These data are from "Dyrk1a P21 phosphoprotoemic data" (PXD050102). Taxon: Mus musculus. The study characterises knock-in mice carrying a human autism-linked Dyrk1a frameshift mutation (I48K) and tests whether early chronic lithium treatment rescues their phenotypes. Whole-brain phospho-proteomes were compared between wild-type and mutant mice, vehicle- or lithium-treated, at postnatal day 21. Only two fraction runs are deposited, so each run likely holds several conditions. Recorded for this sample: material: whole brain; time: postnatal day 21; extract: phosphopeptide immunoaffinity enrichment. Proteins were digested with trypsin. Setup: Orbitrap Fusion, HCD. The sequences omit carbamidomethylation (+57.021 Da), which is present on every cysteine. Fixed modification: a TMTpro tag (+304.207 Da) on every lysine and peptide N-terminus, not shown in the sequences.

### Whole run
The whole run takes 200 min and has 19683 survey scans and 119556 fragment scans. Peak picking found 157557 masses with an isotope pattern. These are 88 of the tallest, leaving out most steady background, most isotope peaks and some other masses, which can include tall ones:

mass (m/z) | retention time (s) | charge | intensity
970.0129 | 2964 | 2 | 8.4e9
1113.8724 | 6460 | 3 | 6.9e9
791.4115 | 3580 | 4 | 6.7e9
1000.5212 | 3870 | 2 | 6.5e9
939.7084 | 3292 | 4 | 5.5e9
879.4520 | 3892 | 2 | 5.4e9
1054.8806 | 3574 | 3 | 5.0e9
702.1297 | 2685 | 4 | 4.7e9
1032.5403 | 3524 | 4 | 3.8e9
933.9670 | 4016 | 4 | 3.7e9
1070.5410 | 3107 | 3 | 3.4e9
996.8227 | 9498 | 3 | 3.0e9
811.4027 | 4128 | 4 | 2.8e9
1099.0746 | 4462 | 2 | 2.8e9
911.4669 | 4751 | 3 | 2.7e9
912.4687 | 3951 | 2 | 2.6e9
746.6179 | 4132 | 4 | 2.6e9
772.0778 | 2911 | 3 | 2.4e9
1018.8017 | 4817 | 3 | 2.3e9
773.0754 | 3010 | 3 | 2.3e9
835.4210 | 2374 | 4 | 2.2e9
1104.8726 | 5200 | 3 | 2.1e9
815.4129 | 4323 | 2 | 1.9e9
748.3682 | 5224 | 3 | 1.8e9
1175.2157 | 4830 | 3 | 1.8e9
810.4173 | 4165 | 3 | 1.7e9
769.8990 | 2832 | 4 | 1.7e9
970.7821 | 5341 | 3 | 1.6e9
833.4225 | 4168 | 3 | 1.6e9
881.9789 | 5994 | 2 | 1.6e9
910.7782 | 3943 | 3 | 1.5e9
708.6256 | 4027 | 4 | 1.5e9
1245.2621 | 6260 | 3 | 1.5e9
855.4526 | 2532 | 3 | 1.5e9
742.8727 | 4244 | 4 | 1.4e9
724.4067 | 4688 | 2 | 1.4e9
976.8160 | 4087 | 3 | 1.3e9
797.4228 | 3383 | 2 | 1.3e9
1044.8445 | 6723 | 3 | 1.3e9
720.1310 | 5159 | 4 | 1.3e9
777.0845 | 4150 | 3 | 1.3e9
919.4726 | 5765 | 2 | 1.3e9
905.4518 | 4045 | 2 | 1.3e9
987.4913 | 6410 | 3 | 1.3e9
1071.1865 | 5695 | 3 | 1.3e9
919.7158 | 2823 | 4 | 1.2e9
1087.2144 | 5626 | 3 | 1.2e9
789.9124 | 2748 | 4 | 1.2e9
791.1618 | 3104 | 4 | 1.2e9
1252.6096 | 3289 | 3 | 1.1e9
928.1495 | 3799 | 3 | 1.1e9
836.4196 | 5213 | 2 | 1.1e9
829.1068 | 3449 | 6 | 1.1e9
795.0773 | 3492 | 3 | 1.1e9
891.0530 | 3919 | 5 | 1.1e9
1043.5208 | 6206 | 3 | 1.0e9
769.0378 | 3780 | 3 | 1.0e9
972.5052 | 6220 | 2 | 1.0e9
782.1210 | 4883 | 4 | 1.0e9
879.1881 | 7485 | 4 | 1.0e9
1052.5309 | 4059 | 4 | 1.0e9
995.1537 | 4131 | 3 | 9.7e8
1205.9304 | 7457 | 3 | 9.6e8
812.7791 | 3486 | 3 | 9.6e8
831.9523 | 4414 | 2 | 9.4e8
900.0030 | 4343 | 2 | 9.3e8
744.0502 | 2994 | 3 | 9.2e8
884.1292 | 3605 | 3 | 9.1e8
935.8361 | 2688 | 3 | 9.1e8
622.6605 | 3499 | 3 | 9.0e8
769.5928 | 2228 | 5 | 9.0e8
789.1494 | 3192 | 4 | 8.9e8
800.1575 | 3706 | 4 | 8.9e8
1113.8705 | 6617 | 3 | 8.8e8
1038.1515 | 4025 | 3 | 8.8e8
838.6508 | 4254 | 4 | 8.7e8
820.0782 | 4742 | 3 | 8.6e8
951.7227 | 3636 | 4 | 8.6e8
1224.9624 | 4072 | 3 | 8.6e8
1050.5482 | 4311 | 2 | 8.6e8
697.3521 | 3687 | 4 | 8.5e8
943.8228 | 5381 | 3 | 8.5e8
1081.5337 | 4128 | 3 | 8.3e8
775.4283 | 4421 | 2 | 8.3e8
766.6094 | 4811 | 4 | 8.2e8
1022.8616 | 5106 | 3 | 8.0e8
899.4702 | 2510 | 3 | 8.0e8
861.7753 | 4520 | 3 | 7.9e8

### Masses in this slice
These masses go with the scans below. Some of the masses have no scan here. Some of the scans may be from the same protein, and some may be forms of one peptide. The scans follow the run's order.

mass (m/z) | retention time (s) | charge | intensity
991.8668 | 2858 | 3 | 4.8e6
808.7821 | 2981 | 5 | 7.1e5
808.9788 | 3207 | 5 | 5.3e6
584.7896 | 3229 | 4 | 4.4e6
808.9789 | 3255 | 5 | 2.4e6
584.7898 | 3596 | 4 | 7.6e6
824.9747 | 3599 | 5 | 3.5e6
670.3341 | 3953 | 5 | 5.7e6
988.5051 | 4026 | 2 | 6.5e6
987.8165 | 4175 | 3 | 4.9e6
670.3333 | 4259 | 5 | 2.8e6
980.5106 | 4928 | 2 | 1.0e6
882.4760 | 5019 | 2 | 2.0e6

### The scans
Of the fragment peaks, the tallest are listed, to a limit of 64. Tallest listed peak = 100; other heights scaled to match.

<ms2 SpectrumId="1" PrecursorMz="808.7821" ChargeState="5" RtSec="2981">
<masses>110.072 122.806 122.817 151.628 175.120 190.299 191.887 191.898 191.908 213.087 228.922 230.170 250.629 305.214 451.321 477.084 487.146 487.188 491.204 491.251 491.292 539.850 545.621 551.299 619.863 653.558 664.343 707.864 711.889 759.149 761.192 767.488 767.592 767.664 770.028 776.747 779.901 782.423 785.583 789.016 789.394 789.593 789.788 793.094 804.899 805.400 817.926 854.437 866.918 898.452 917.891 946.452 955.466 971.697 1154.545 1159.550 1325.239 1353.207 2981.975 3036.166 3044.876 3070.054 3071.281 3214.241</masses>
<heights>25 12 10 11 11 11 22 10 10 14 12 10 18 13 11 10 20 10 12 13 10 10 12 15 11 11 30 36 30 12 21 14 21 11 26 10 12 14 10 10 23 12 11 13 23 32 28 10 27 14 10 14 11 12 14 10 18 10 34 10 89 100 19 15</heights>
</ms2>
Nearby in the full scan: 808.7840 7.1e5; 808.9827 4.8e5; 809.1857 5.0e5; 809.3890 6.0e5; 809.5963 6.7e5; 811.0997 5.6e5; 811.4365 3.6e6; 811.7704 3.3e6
Identified fragments: 175.120 (y1 +R); 551.299 (y6++); 664.343 (y8++ +PE); 707.864 (y9++ +S); 804.899 (y11++ +GH); 854.437 (y12++ +V); 955.466 (y14++ +DS); 1154.545 (y18++); 770.028 (y18+++); 539.850 (b5++); 619.863 (b6++ +C); 866.918 (b10++); 946.452 (y14-H2O++); 711.889 (b8-H3PO4++); 817.926 (b10-H3PO4++); 110.072 (immonium H); 305.214 (tag ion); 805.400 (y11++ 13C)
Best match: KGLNGCDS(+79.97)PDPDADDSVGHSPESEDKYR
Certainty: fairly high
Other candidates: nothing close
Source protein: Myocyte-specific enhancer factor 2C (Mef2c, Q8CFN5)

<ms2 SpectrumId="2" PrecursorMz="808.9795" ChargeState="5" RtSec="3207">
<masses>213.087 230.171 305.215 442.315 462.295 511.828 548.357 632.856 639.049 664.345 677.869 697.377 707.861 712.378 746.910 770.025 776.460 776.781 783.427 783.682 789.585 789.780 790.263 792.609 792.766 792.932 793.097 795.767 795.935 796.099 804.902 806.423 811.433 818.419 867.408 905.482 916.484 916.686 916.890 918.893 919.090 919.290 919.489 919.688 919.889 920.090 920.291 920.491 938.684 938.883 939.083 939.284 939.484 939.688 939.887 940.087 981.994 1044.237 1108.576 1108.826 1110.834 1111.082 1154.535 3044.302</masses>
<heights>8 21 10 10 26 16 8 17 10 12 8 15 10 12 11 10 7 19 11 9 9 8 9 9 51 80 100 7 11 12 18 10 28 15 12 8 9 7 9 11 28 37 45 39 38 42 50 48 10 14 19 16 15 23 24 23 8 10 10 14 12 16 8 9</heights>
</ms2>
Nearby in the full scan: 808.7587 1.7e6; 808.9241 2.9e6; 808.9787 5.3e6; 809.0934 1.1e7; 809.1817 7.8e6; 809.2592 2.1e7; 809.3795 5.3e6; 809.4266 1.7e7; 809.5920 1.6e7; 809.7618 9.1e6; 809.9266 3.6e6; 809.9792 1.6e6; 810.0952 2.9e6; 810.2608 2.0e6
Against scan 1, this peptide measures about 0.99 Da heavier. Recurring here: that scan's y8++, y9++, y11++, y18++ and y18+++. Moved by the same mass, divided by the ion's charge: scan 1's b10++ to 867.408.
Identified fragments: 664.345 (y8++); 707.861 (y9++ +S); 804.902 (y11++ +GH); 1154.535 (y18++); 770.025 (y18+++); 511.828 (b4++); 677.869 (b7++ +GCD); 867.408 (b10++ +S(+79.97)PD); 712.378 (b8-H3PO4++); 818.419 (b10-H3PO4++); 305.215 (tag ion)
Best match: KGLN(+0.98)GCDS(+79.97)PDPDADDSVGHSPESEDKYR
Certainty: low
Other candidates: nothing close
Source protein: Myocyte-specific enhancer factor 2C (Mef2c, Q8CFN5), if the peptide is right

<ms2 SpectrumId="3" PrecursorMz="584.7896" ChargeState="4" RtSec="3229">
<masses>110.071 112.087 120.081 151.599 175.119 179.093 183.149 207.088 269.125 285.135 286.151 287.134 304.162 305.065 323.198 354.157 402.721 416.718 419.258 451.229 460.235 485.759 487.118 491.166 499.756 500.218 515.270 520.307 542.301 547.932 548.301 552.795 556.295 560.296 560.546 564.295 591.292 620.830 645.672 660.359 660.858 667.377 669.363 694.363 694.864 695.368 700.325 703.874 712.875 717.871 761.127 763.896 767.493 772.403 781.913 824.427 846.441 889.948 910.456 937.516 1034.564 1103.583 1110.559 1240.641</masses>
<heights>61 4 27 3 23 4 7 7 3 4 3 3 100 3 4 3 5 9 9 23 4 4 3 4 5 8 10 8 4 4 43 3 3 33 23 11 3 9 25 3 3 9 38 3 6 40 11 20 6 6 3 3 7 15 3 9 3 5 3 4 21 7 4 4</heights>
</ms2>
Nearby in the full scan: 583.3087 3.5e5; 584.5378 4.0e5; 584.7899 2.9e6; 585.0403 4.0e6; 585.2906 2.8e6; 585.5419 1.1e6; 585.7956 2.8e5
Identified fragments: 175.119 (y1 +R); 304.162 (y2 +E); 700.325 (y6); 564.295 (y10++); 669.363 (y12++ +PI); 547.932 (y14+++ +HS(+79.97)); 419.258 (b1 +N); 548.301 (b2 +E); 695.368 (b3 +F); 416.718 (b4++ +H); 500.218 (b5++ +S(+79.97)); 286.151 (y2-H2O); 287.134 (y2-NH3); 1110.559 (y10-NH3); 660.359 (y12-H2O++); 703.874 (y13-H3PO4++); 772.403 (y14-H3PO4++); 910.456 (y16-H3PO4++); 451.229 (b5-H3PO4++); 499.756 (b6-H3PO4++); 556.295 (b7-H3PO4++); 520.307 (a2); 667.377 (a3); 560.296 (p-H3PO4++++); 285.135 (int FH); 305.065 (int HS(+79.97)); 110.071 (immonium H); 112.087 (immonium R-NH3); 120.081 (immonium F); 560.546 (p-H3PO4++++ 13C); 660.858 (y12-H2O++ 13C)
Best match: NEFHS(+79.97)PIGLTRPSPDER
Certainty: high
Other candidates: nothing close
Source protein: Myocyte-specific enhancer factor 2C (Mef2c, Q8CFN5)

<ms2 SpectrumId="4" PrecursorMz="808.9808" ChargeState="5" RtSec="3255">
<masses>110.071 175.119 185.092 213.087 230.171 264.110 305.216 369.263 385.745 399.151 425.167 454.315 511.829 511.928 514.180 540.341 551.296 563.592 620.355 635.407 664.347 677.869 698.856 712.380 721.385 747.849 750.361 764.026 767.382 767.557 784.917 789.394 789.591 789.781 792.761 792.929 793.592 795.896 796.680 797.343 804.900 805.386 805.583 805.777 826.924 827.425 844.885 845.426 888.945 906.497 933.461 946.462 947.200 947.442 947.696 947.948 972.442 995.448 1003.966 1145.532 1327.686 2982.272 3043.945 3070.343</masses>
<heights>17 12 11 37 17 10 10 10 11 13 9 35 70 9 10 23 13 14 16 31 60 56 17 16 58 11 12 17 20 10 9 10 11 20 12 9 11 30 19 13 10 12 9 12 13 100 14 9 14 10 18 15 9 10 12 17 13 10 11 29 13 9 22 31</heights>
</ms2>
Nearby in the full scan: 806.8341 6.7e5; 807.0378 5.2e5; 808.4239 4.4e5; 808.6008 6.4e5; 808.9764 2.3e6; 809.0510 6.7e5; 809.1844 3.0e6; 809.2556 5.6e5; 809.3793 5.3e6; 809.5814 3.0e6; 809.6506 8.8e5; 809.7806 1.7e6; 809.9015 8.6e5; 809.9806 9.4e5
Relative to scan 1, this peptide measures about 0.99 Da heavier. Shared peaks include scan 1's y1, y6++ and y8++. Shifted by that mass, divided by the ion's charge: that scan's b5++ to 540.341, b6++ to 620.355.
Identified fragments: 175.119 (y1 +R); 385.745 (y3++ +KY); 551.296 (y6++ +SED); 1327.686 (y8 +PE); 664.347 (y8++); 747.849 (y9++ +S(+79.97)); 844.885 (y11++ +GH); 563.592 (y11+++); 995.448 (y14++ +DSV); 796.680 (y18+++); 369.263 (b1++ +K); 454.315 (b3++ +GL); 511.829 (b4++ +N(+0.98)); 540.341 (b5++ +G); 620.355 (b6++ +C); 677.869 (b7++ +D); 721.385 (b8++ +S); 827.425 (b10++ +PD); 933.461 (b12++ +PD); 698.856 (y9-H3PO4++); 767.382 (y10-H3PO4++); 795.896 (y11-H3PO4++); 845.426 (y12-H3PO4++); 888.945 (y13-H3PO4++); 946.462 (y14-H3PO4++); 1003.966 (y15-H3PO4++); 1145.532 (y18-H3PO4++); 712.380 (b8-H2O++); 185.092 (int SP); 213.087 (int PD); 399.151 (int DPDA); 425.167 (int PDPD); 514.180 (int PDADD); 110.071 (immonium H); 305.216 (tag ion)
Best match: KGLN(+0.98)GCDSPDPDADDSVGHS(+79.97)PESEDKYR
Certainty: fairly high
Other candidates: nothing close
Source protein: Myocyte-specific enhancer factor 2C (Mef2c, Q8CFN5)

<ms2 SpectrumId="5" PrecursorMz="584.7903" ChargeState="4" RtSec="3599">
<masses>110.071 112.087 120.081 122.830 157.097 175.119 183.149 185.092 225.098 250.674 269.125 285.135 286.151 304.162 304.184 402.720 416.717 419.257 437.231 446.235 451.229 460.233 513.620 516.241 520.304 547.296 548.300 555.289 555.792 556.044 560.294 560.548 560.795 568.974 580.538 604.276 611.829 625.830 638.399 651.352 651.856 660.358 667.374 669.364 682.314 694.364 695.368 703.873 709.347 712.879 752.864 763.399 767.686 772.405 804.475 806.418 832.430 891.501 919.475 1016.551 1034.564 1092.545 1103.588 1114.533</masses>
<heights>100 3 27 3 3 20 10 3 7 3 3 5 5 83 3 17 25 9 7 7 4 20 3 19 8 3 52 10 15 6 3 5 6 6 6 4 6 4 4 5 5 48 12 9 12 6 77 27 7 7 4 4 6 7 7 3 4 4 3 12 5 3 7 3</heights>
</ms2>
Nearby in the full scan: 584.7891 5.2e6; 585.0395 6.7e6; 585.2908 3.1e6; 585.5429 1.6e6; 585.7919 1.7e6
Same precursor as scan 3, but 6 min later. A modification may sit on another residue here, which would move the fragments between the two sites. Shared peaks include that scan's b1, b2, b3, b4++, y1 and y2.
Identified fragments: 175.119 (y1 +R); 304.162 (y2 +E); 516.241 (y4 +PD); 604.276 (y10++); 709.347 (y12++ +PI); 752.864 (y13++ +S); 419.257 (b1 +N); 548.300 (b2 +E); 695.368 (b3 +F); 832.430 (b4 +H); 416.717 (b4++); 460.233 (b5++ +S); 286.151 (y2-H2O); 682.314 (y6-H3PO4); 555.289 (y10-H3PO4++); 611.829 (y11-H3PO4++); 660.358 (y12-H3PO4++); 703.873 (y13-H3PO4++); 772.405 (y14-H3PO4++); 451.229 (b5-H2O++); 520.304 (a2); 667.374 (a3); 560.294 (p-H3PO4++++); 580.538 (p-NH3++++); 157.097 (int SP-CO); 185.092 (int SP); 225.098 (int HS); 285.135 (int FH); 638.399 (int PIGLTR); 110.071 (immonium H); 112.087 (immonium R-NH3); 120.081 (immonium F); 560.548 (p-H3PO4++++ 13C); 560.795 (p-H3PO4++++ 13C2)
Best match: NEFHSPIGLTRPS(+79.97)PDER
Certainty: fairly high
Other candidates: nothing close
Source protein: Myocyte-specific enhancer factor 2C (Mef2c, Q8CFN5)

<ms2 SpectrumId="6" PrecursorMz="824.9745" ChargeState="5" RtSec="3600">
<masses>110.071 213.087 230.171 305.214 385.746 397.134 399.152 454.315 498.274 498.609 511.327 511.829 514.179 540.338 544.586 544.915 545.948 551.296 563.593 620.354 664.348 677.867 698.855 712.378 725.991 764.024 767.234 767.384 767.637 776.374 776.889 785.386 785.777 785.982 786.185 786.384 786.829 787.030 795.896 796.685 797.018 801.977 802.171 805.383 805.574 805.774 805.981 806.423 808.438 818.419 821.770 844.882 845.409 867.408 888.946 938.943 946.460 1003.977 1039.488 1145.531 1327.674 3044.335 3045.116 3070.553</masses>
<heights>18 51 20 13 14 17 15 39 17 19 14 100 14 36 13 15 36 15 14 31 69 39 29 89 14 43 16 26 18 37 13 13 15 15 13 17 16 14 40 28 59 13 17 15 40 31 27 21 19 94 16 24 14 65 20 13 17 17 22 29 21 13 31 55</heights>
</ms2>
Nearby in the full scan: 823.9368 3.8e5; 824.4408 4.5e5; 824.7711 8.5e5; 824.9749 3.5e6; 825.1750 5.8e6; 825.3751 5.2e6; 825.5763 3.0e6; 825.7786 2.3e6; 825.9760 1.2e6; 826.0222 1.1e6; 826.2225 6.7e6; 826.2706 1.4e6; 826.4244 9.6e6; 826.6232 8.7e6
Relative to scan 4, the neutral mass is about 79.97 Da heavier. Shared peaks include scan 4's b7++, y3++, y6++, y8, y8++, y11++, y11+++ and y18+++. Moved by the same mass, divided by the ion's charge: that scan's b10++ to 867.408.
Identified fragments: 385.746 (y3++ +KYR); 551.296 (y6++ +SED); 1327.674 (y8 +PE); 664.348 (y8++); 544.586 (y10+++ +HS(+79.97)); 844.882 (y11++ +G); 563.593 (y11+++); 725.991 (y16+++); 796.685 (y18+++ +PD); 454.315 (b3++ +KGL); 511.829 (b4++ +N(+0.98)); 540.338 (b5++ +G); 620.354 (b6++ +C); 677.867 (b7++ +D); 867.408 (b10++ +S(+79.97)PD); 698.855 (y9-H3PO4++); 767.384 (y10-H3PO4++); 795.896 (y11-H3PO4++); 888.946 (y13-H3PO4++); 946.460 (y14-H3PO4++); 1003.977 (y15-H3PO4++); 1039.488 (y16-H3PO4++); 1145.531 (y18-H3PO4++); 712.378 (b8-H3PO4++); 818.419 (b10-H3PO4++); 805.383 (p-H3PO4^5); 213.087 (int PD); 399.152 (int DPDA); 514.179 (int PDADD); 110.071 (immonium H); 305.214 (tag ion); 544.915 (y10+++ 13C); 797.018 (y18+++ 13C)
Best match: KGLN(+0.98)GCDS(+79.97)PDPDADDSVGHS(+79.97)PESEDKYR
Certainty: fairly high
Other candidates: nothing close
Source protein: Myocyte-specific enhancer factor 2C (Mef2c, Q8CFN5)

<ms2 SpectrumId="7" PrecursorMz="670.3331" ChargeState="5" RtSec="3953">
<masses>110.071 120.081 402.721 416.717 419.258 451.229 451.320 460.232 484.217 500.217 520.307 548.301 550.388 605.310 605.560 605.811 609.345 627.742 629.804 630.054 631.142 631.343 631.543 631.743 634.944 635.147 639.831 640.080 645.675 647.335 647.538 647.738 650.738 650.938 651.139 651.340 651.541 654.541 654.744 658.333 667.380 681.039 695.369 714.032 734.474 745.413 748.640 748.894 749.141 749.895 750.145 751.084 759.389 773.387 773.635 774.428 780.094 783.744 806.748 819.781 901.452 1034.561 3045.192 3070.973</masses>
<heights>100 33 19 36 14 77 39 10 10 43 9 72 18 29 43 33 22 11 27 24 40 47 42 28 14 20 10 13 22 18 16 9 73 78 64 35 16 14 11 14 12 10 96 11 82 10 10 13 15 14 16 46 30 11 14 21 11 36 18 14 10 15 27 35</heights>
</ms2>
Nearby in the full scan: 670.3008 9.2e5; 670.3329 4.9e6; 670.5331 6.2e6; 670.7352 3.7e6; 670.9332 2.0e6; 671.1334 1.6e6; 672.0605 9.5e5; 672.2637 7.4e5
Relative to scan 5, this peptide measures about 1011.50 Da heavier. Shared peaks include that scan's b1, b2, b3 and b4++.
Identified fragments: 451.320 (y1 +K); 550.388 (y2 +V); 734.474 (y4 +PS); 658.333 (y8++); 783.744 (y18+++); 419.258 (b1 +N); 548.301 (b2 +E); 695.369 (b3 +F); 416.717 (b4++ +H); 500.217 (b5++ +S(+79.97)); 773.387 (b17+++); 609.345 (y8-H3PO4++); 901.452 (b5-H3PO4); 451.229 (b5-H3PO4++); 520.307 (a2); 667.380 (a3); 650.738 (p-H3PO4^5); 110.071 (immonium H); 120.081 (immonium F); 650.938 (p-H3PO4^5 13C); 651.139 (p-H3PO4^5 13C2); 651.340 (p-H3PO4^5 13C3)
Best match: NEFHS(+79.97)PIGLTRPSPDERES(+79.97)PSVK
Certainty: fairly high
Other candidates: nothing close
Source protein: Myocyte-specific enhancer factor 2C (Mef2c, Q8CFN5)

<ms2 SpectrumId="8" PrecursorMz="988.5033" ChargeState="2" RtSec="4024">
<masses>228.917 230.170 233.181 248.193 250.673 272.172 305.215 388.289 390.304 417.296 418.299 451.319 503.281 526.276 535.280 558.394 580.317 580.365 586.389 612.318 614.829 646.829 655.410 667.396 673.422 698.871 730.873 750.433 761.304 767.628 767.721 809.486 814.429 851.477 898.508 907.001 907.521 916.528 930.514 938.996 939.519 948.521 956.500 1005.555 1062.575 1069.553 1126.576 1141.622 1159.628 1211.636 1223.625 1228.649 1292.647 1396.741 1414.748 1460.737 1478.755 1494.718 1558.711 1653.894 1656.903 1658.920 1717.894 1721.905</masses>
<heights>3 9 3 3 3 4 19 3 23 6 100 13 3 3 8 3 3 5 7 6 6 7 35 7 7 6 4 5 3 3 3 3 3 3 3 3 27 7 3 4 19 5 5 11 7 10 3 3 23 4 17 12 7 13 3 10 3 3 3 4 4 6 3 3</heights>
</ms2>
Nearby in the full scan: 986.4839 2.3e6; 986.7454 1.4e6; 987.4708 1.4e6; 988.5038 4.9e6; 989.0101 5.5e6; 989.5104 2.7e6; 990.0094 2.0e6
Identified fragments: 451.319 (y1 +K); 580.365 (y2 +E); 667.396 (y3 +S); 814.429 (y4 +M(+15.99)); 1069.553 (y7 +PGT); 535.280 (y7++); 1126.576 (y8 +G); 1223.625 (y9 +P); 612.318 (y9++); 1558.711 (y12 +PAS(+79.97)); 418.299 (b1 +L); 586.389 (b3 +PA); 750.433 (y4-CH4SO); 851.477 (y5-CH4SO); 1005.555 (y7-CH4SO); 503.281 (y7-CH4SO++); 526.276 (y7-H2O++); 1062.575 (y8-CH4SO); 1159.628 (y9-CH4SO); 580.317 (y9-CH4SO++); 1292.647 (y10-H3PO4); 646.829 (y10-H3PO4++); 1460.737 (y12-H3PO4); 1494.718 (y12-CH4SO); 730.873 (y12-H3PO4++); 655.410 (b4-H3PO4); 809.486 (b6-H3PO4); 1211.636 (b10-H3PO4); 390.304 (a1); 558.394 (a3); 939.519 (p-H3PO4++); 305.215 (tag ion)
Best match: LPAS(+79.97)PGPGTM(+15.99)SEK
Certainty: high
Other candidates: nothing close
Source protein: Ptms protein (Ptms, Q66JR8)

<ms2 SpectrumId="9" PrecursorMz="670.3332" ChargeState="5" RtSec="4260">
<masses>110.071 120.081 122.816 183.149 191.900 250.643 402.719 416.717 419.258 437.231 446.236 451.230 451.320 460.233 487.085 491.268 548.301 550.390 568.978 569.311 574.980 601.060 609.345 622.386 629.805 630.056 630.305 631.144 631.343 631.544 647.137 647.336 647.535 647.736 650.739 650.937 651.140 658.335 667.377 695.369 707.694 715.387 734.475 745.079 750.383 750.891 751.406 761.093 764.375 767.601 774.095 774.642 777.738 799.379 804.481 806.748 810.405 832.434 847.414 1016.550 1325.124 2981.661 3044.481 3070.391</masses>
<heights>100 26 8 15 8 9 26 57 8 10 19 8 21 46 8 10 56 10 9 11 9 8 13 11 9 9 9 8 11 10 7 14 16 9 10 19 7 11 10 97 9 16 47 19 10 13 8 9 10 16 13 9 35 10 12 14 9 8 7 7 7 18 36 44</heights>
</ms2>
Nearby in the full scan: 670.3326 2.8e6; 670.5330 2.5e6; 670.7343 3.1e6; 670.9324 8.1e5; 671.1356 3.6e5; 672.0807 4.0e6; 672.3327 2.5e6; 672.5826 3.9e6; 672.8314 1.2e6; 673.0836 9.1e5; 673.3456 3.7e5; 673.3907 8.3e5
The same precursor as scan 7, but 5 min later. A modification may sit on another residue here, which would move the fragments between the two sites. Recurring here: scan 7's b1, b2, b3, b4++, y1, y2, y4 and y8++.
Identified fragments: 451.320 (y1 +K); 550.390 (y2 +V); 734.475 (y4 +PS); 658.335 (y8++); 764.375 (y10++ +PD); 810.405 (y18+++); 419.258 (b1 +N); 548.301 (b2 +E); 695.369 (b3 +F); 832.434 (b4 +H); 416.717 (b4++); 460.233 (b5++ +S); 609.345 (y8-H3PO4++); 715.387 (y10-H3PO4++); 847.414 (y12-H3PO4++); 451.230 (b5-H2O++); 667.377 (a3); 650.739 (p-H3PO4^5); 110.071 (immonium H); 120.081 (immonium F); 650.937 (p-H3PO4^5 13C); 651.140 (p-H3PO4^5 13C2)
Best match: NEFHSPIGLTRPS(+79.97)PDERES(+79.97)PSVK
Certainty: fairly high
Other candidates: NEFHS(+79.97)PIGLTRPSPDERES(+79.97)PSVK (very low)
Localization is not certain.
Source protein: Myocyte-specific enhancer factor 2C (Mef2c, Q8CFN5)

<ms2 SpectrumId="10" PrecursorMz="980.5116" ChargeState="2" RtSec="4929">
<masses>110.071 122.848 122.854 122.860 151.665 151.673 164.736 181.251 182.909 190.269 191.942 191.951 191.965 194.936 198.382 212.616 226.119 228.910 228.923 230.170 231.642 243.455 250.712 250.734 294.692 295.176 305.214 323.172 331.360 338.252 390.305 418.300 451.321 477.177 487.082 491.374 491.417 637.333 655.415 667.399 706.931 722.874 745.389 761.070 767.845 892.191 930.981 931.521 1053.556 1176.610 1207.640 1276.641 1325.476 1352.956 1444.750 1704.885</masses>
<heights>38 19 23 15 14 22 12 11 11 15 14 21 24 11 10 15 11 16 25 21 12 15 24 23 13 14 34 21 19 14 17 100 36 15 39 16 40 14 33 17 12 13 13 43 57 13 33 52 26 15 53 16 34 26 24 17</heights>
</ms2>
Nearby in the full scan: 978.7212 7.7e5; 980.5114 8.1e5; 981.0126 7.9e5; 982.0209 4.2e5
Against scan 8, the neutral mass is about 15.98 Da lighter. The peaks in common include that scan's b1, y1 and y3. Moved by the same mass: scan 8's y7 to 1053.556, y9 to 1207.640.
Identified fragments: 451.321 (y1 +K); 667.399 (y3 +SE); 1053.556 (y7); 1207.640 (y9 +PG); 418.300 (b1 +L); 1276.641 (y10-H3PO4); 1444.750 (y12-H3PO4); 722.874 (y12-H3PO4++); 655.415 (b4-H3PO4); 390.305 (a1); 931.521 (p-H3PO4++); 305.214 (tag ion)
Best match: LPAS(+79.97)PGPGTMSEK
Certainty: high
Other candidates: nothing close
Source protein: Ptms protein (Ptms, Q66JR8)

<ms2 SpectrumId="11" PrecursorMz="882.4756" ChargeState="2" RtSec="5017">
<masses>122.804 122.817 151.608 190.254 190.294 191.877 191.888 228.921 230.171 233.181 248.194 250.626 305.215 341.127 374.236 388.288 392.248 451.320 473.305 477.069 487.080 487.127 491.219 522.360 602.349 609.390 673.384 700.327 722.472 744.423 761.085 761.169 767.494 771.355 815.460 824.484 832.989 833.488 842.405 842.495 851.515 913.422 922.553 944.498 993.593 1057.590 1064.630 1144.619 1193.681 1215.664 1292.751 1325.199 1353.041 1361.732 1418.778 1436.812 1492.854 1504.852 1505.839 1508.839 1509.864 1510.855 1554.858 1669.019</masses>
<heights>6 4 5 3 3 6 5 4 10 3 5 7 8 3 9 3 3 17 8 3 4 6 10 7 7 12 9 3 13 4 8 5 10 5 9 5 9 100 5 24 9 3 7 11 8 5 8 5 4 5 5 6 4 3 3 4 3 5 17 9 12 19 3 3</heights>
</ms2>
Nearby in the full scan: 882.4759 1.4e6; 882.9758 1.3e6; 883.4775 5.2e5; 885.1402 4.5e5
Identified fragments: 451.320 (y1 +K); 522.360 (y2 +A); 609.390 (y3 +S); 722.472 (y4 +L); 851.515 (y5 +E); 922.553 (y6 +A); 993.593 (y7 +A); 1064.630 (y8 +A); 1193.681 (y9 +E); 1292.751 (y10 +V); 700.327 (b3 +S(+79.97)VE); 771.355 (b4 +A); 842.405 (b5 +A); 913.422 (b6 +A); 473.305 (b2-H3PO4); 602.349 (b3-H3PO4); 673.384 (b4-H3PO4); 744.423 (b5-H3PO4); 815.460 (b6-H3PO4); 944.498 (b7-H3PO4); 1057.590 (b8-H3PO4); 1144.619 (b9-H3PO4); 1215.664 (b10-H3PO4); 833.488 (p-H3PO4++); 305.215 (tag ion)
Best match: S(+79.97)VEAAAELSAK
Certainty: high
Other candidates: nothing close
Source protein: Ptms protein (Ptms, Q66JR8)

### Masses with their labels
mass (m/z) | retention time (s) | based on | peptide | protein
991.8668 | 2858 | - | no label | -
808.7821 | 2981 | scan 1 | KGLNGCDS(+79.97)PDPDADDSVGHSPESEDKYR | Mef2c
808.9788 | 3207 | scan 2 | KGLN(+0.98)GCDS(+79.97)PDPDADDSVGHSPESEDKYR (uncertain) | Mef2c, if the peptide is right
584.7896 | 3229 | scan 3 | NEFHS(+79.97)PIGLTRPSPDER | Mef2c
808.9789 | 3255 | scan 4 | KGLN(+0.98)GCDSPDPDADDSVGHS(+79.97)PESEDKYR | Mef2c
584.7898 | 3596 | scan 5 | NEFHSPIGLTRPS(+79.97)PDER | Mef2c
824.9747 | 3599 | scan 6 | KGLN(+0.98)GCDS(+79.97)PDPDADDSVGHS(+79.97)PESEDKYR | Mef2c
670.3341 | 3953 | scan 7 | NEFHS(+79.97)PIGLTRPSPDERES(+79.97)PSVK | Mef2c
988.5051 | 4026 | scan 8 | LPAS(+79.97)PGPGTM(+15.99)SEK | Ptms
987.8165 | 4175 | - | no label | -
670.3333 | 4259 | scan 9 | NEFHSPIGLTRPS(+79.97)PDERES(+79.97)PSVK (site uncertain) | Mef2c
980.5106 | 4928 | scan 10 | LPAS(+79.97)PGPGTMSEK | Ptms
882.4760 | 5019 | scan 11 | S(+79.97)VEAAAELSAK | Ptms

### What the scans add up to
- Scans 1, 3, 4, 5, 6, 7 and 9: 3 peptides of Myocyte-specific enhancer factor 2C (Mef2c, Q8CFN5). These scans cover residues 91-118 and 442-464 of its 474 residues. Scan 2 may belong here too.
- Scans 8, 10 and 11: 2 peptides of Ptms protein (Ptms, Q66JR8). These scans cover residues 101-124 of its 211 residues.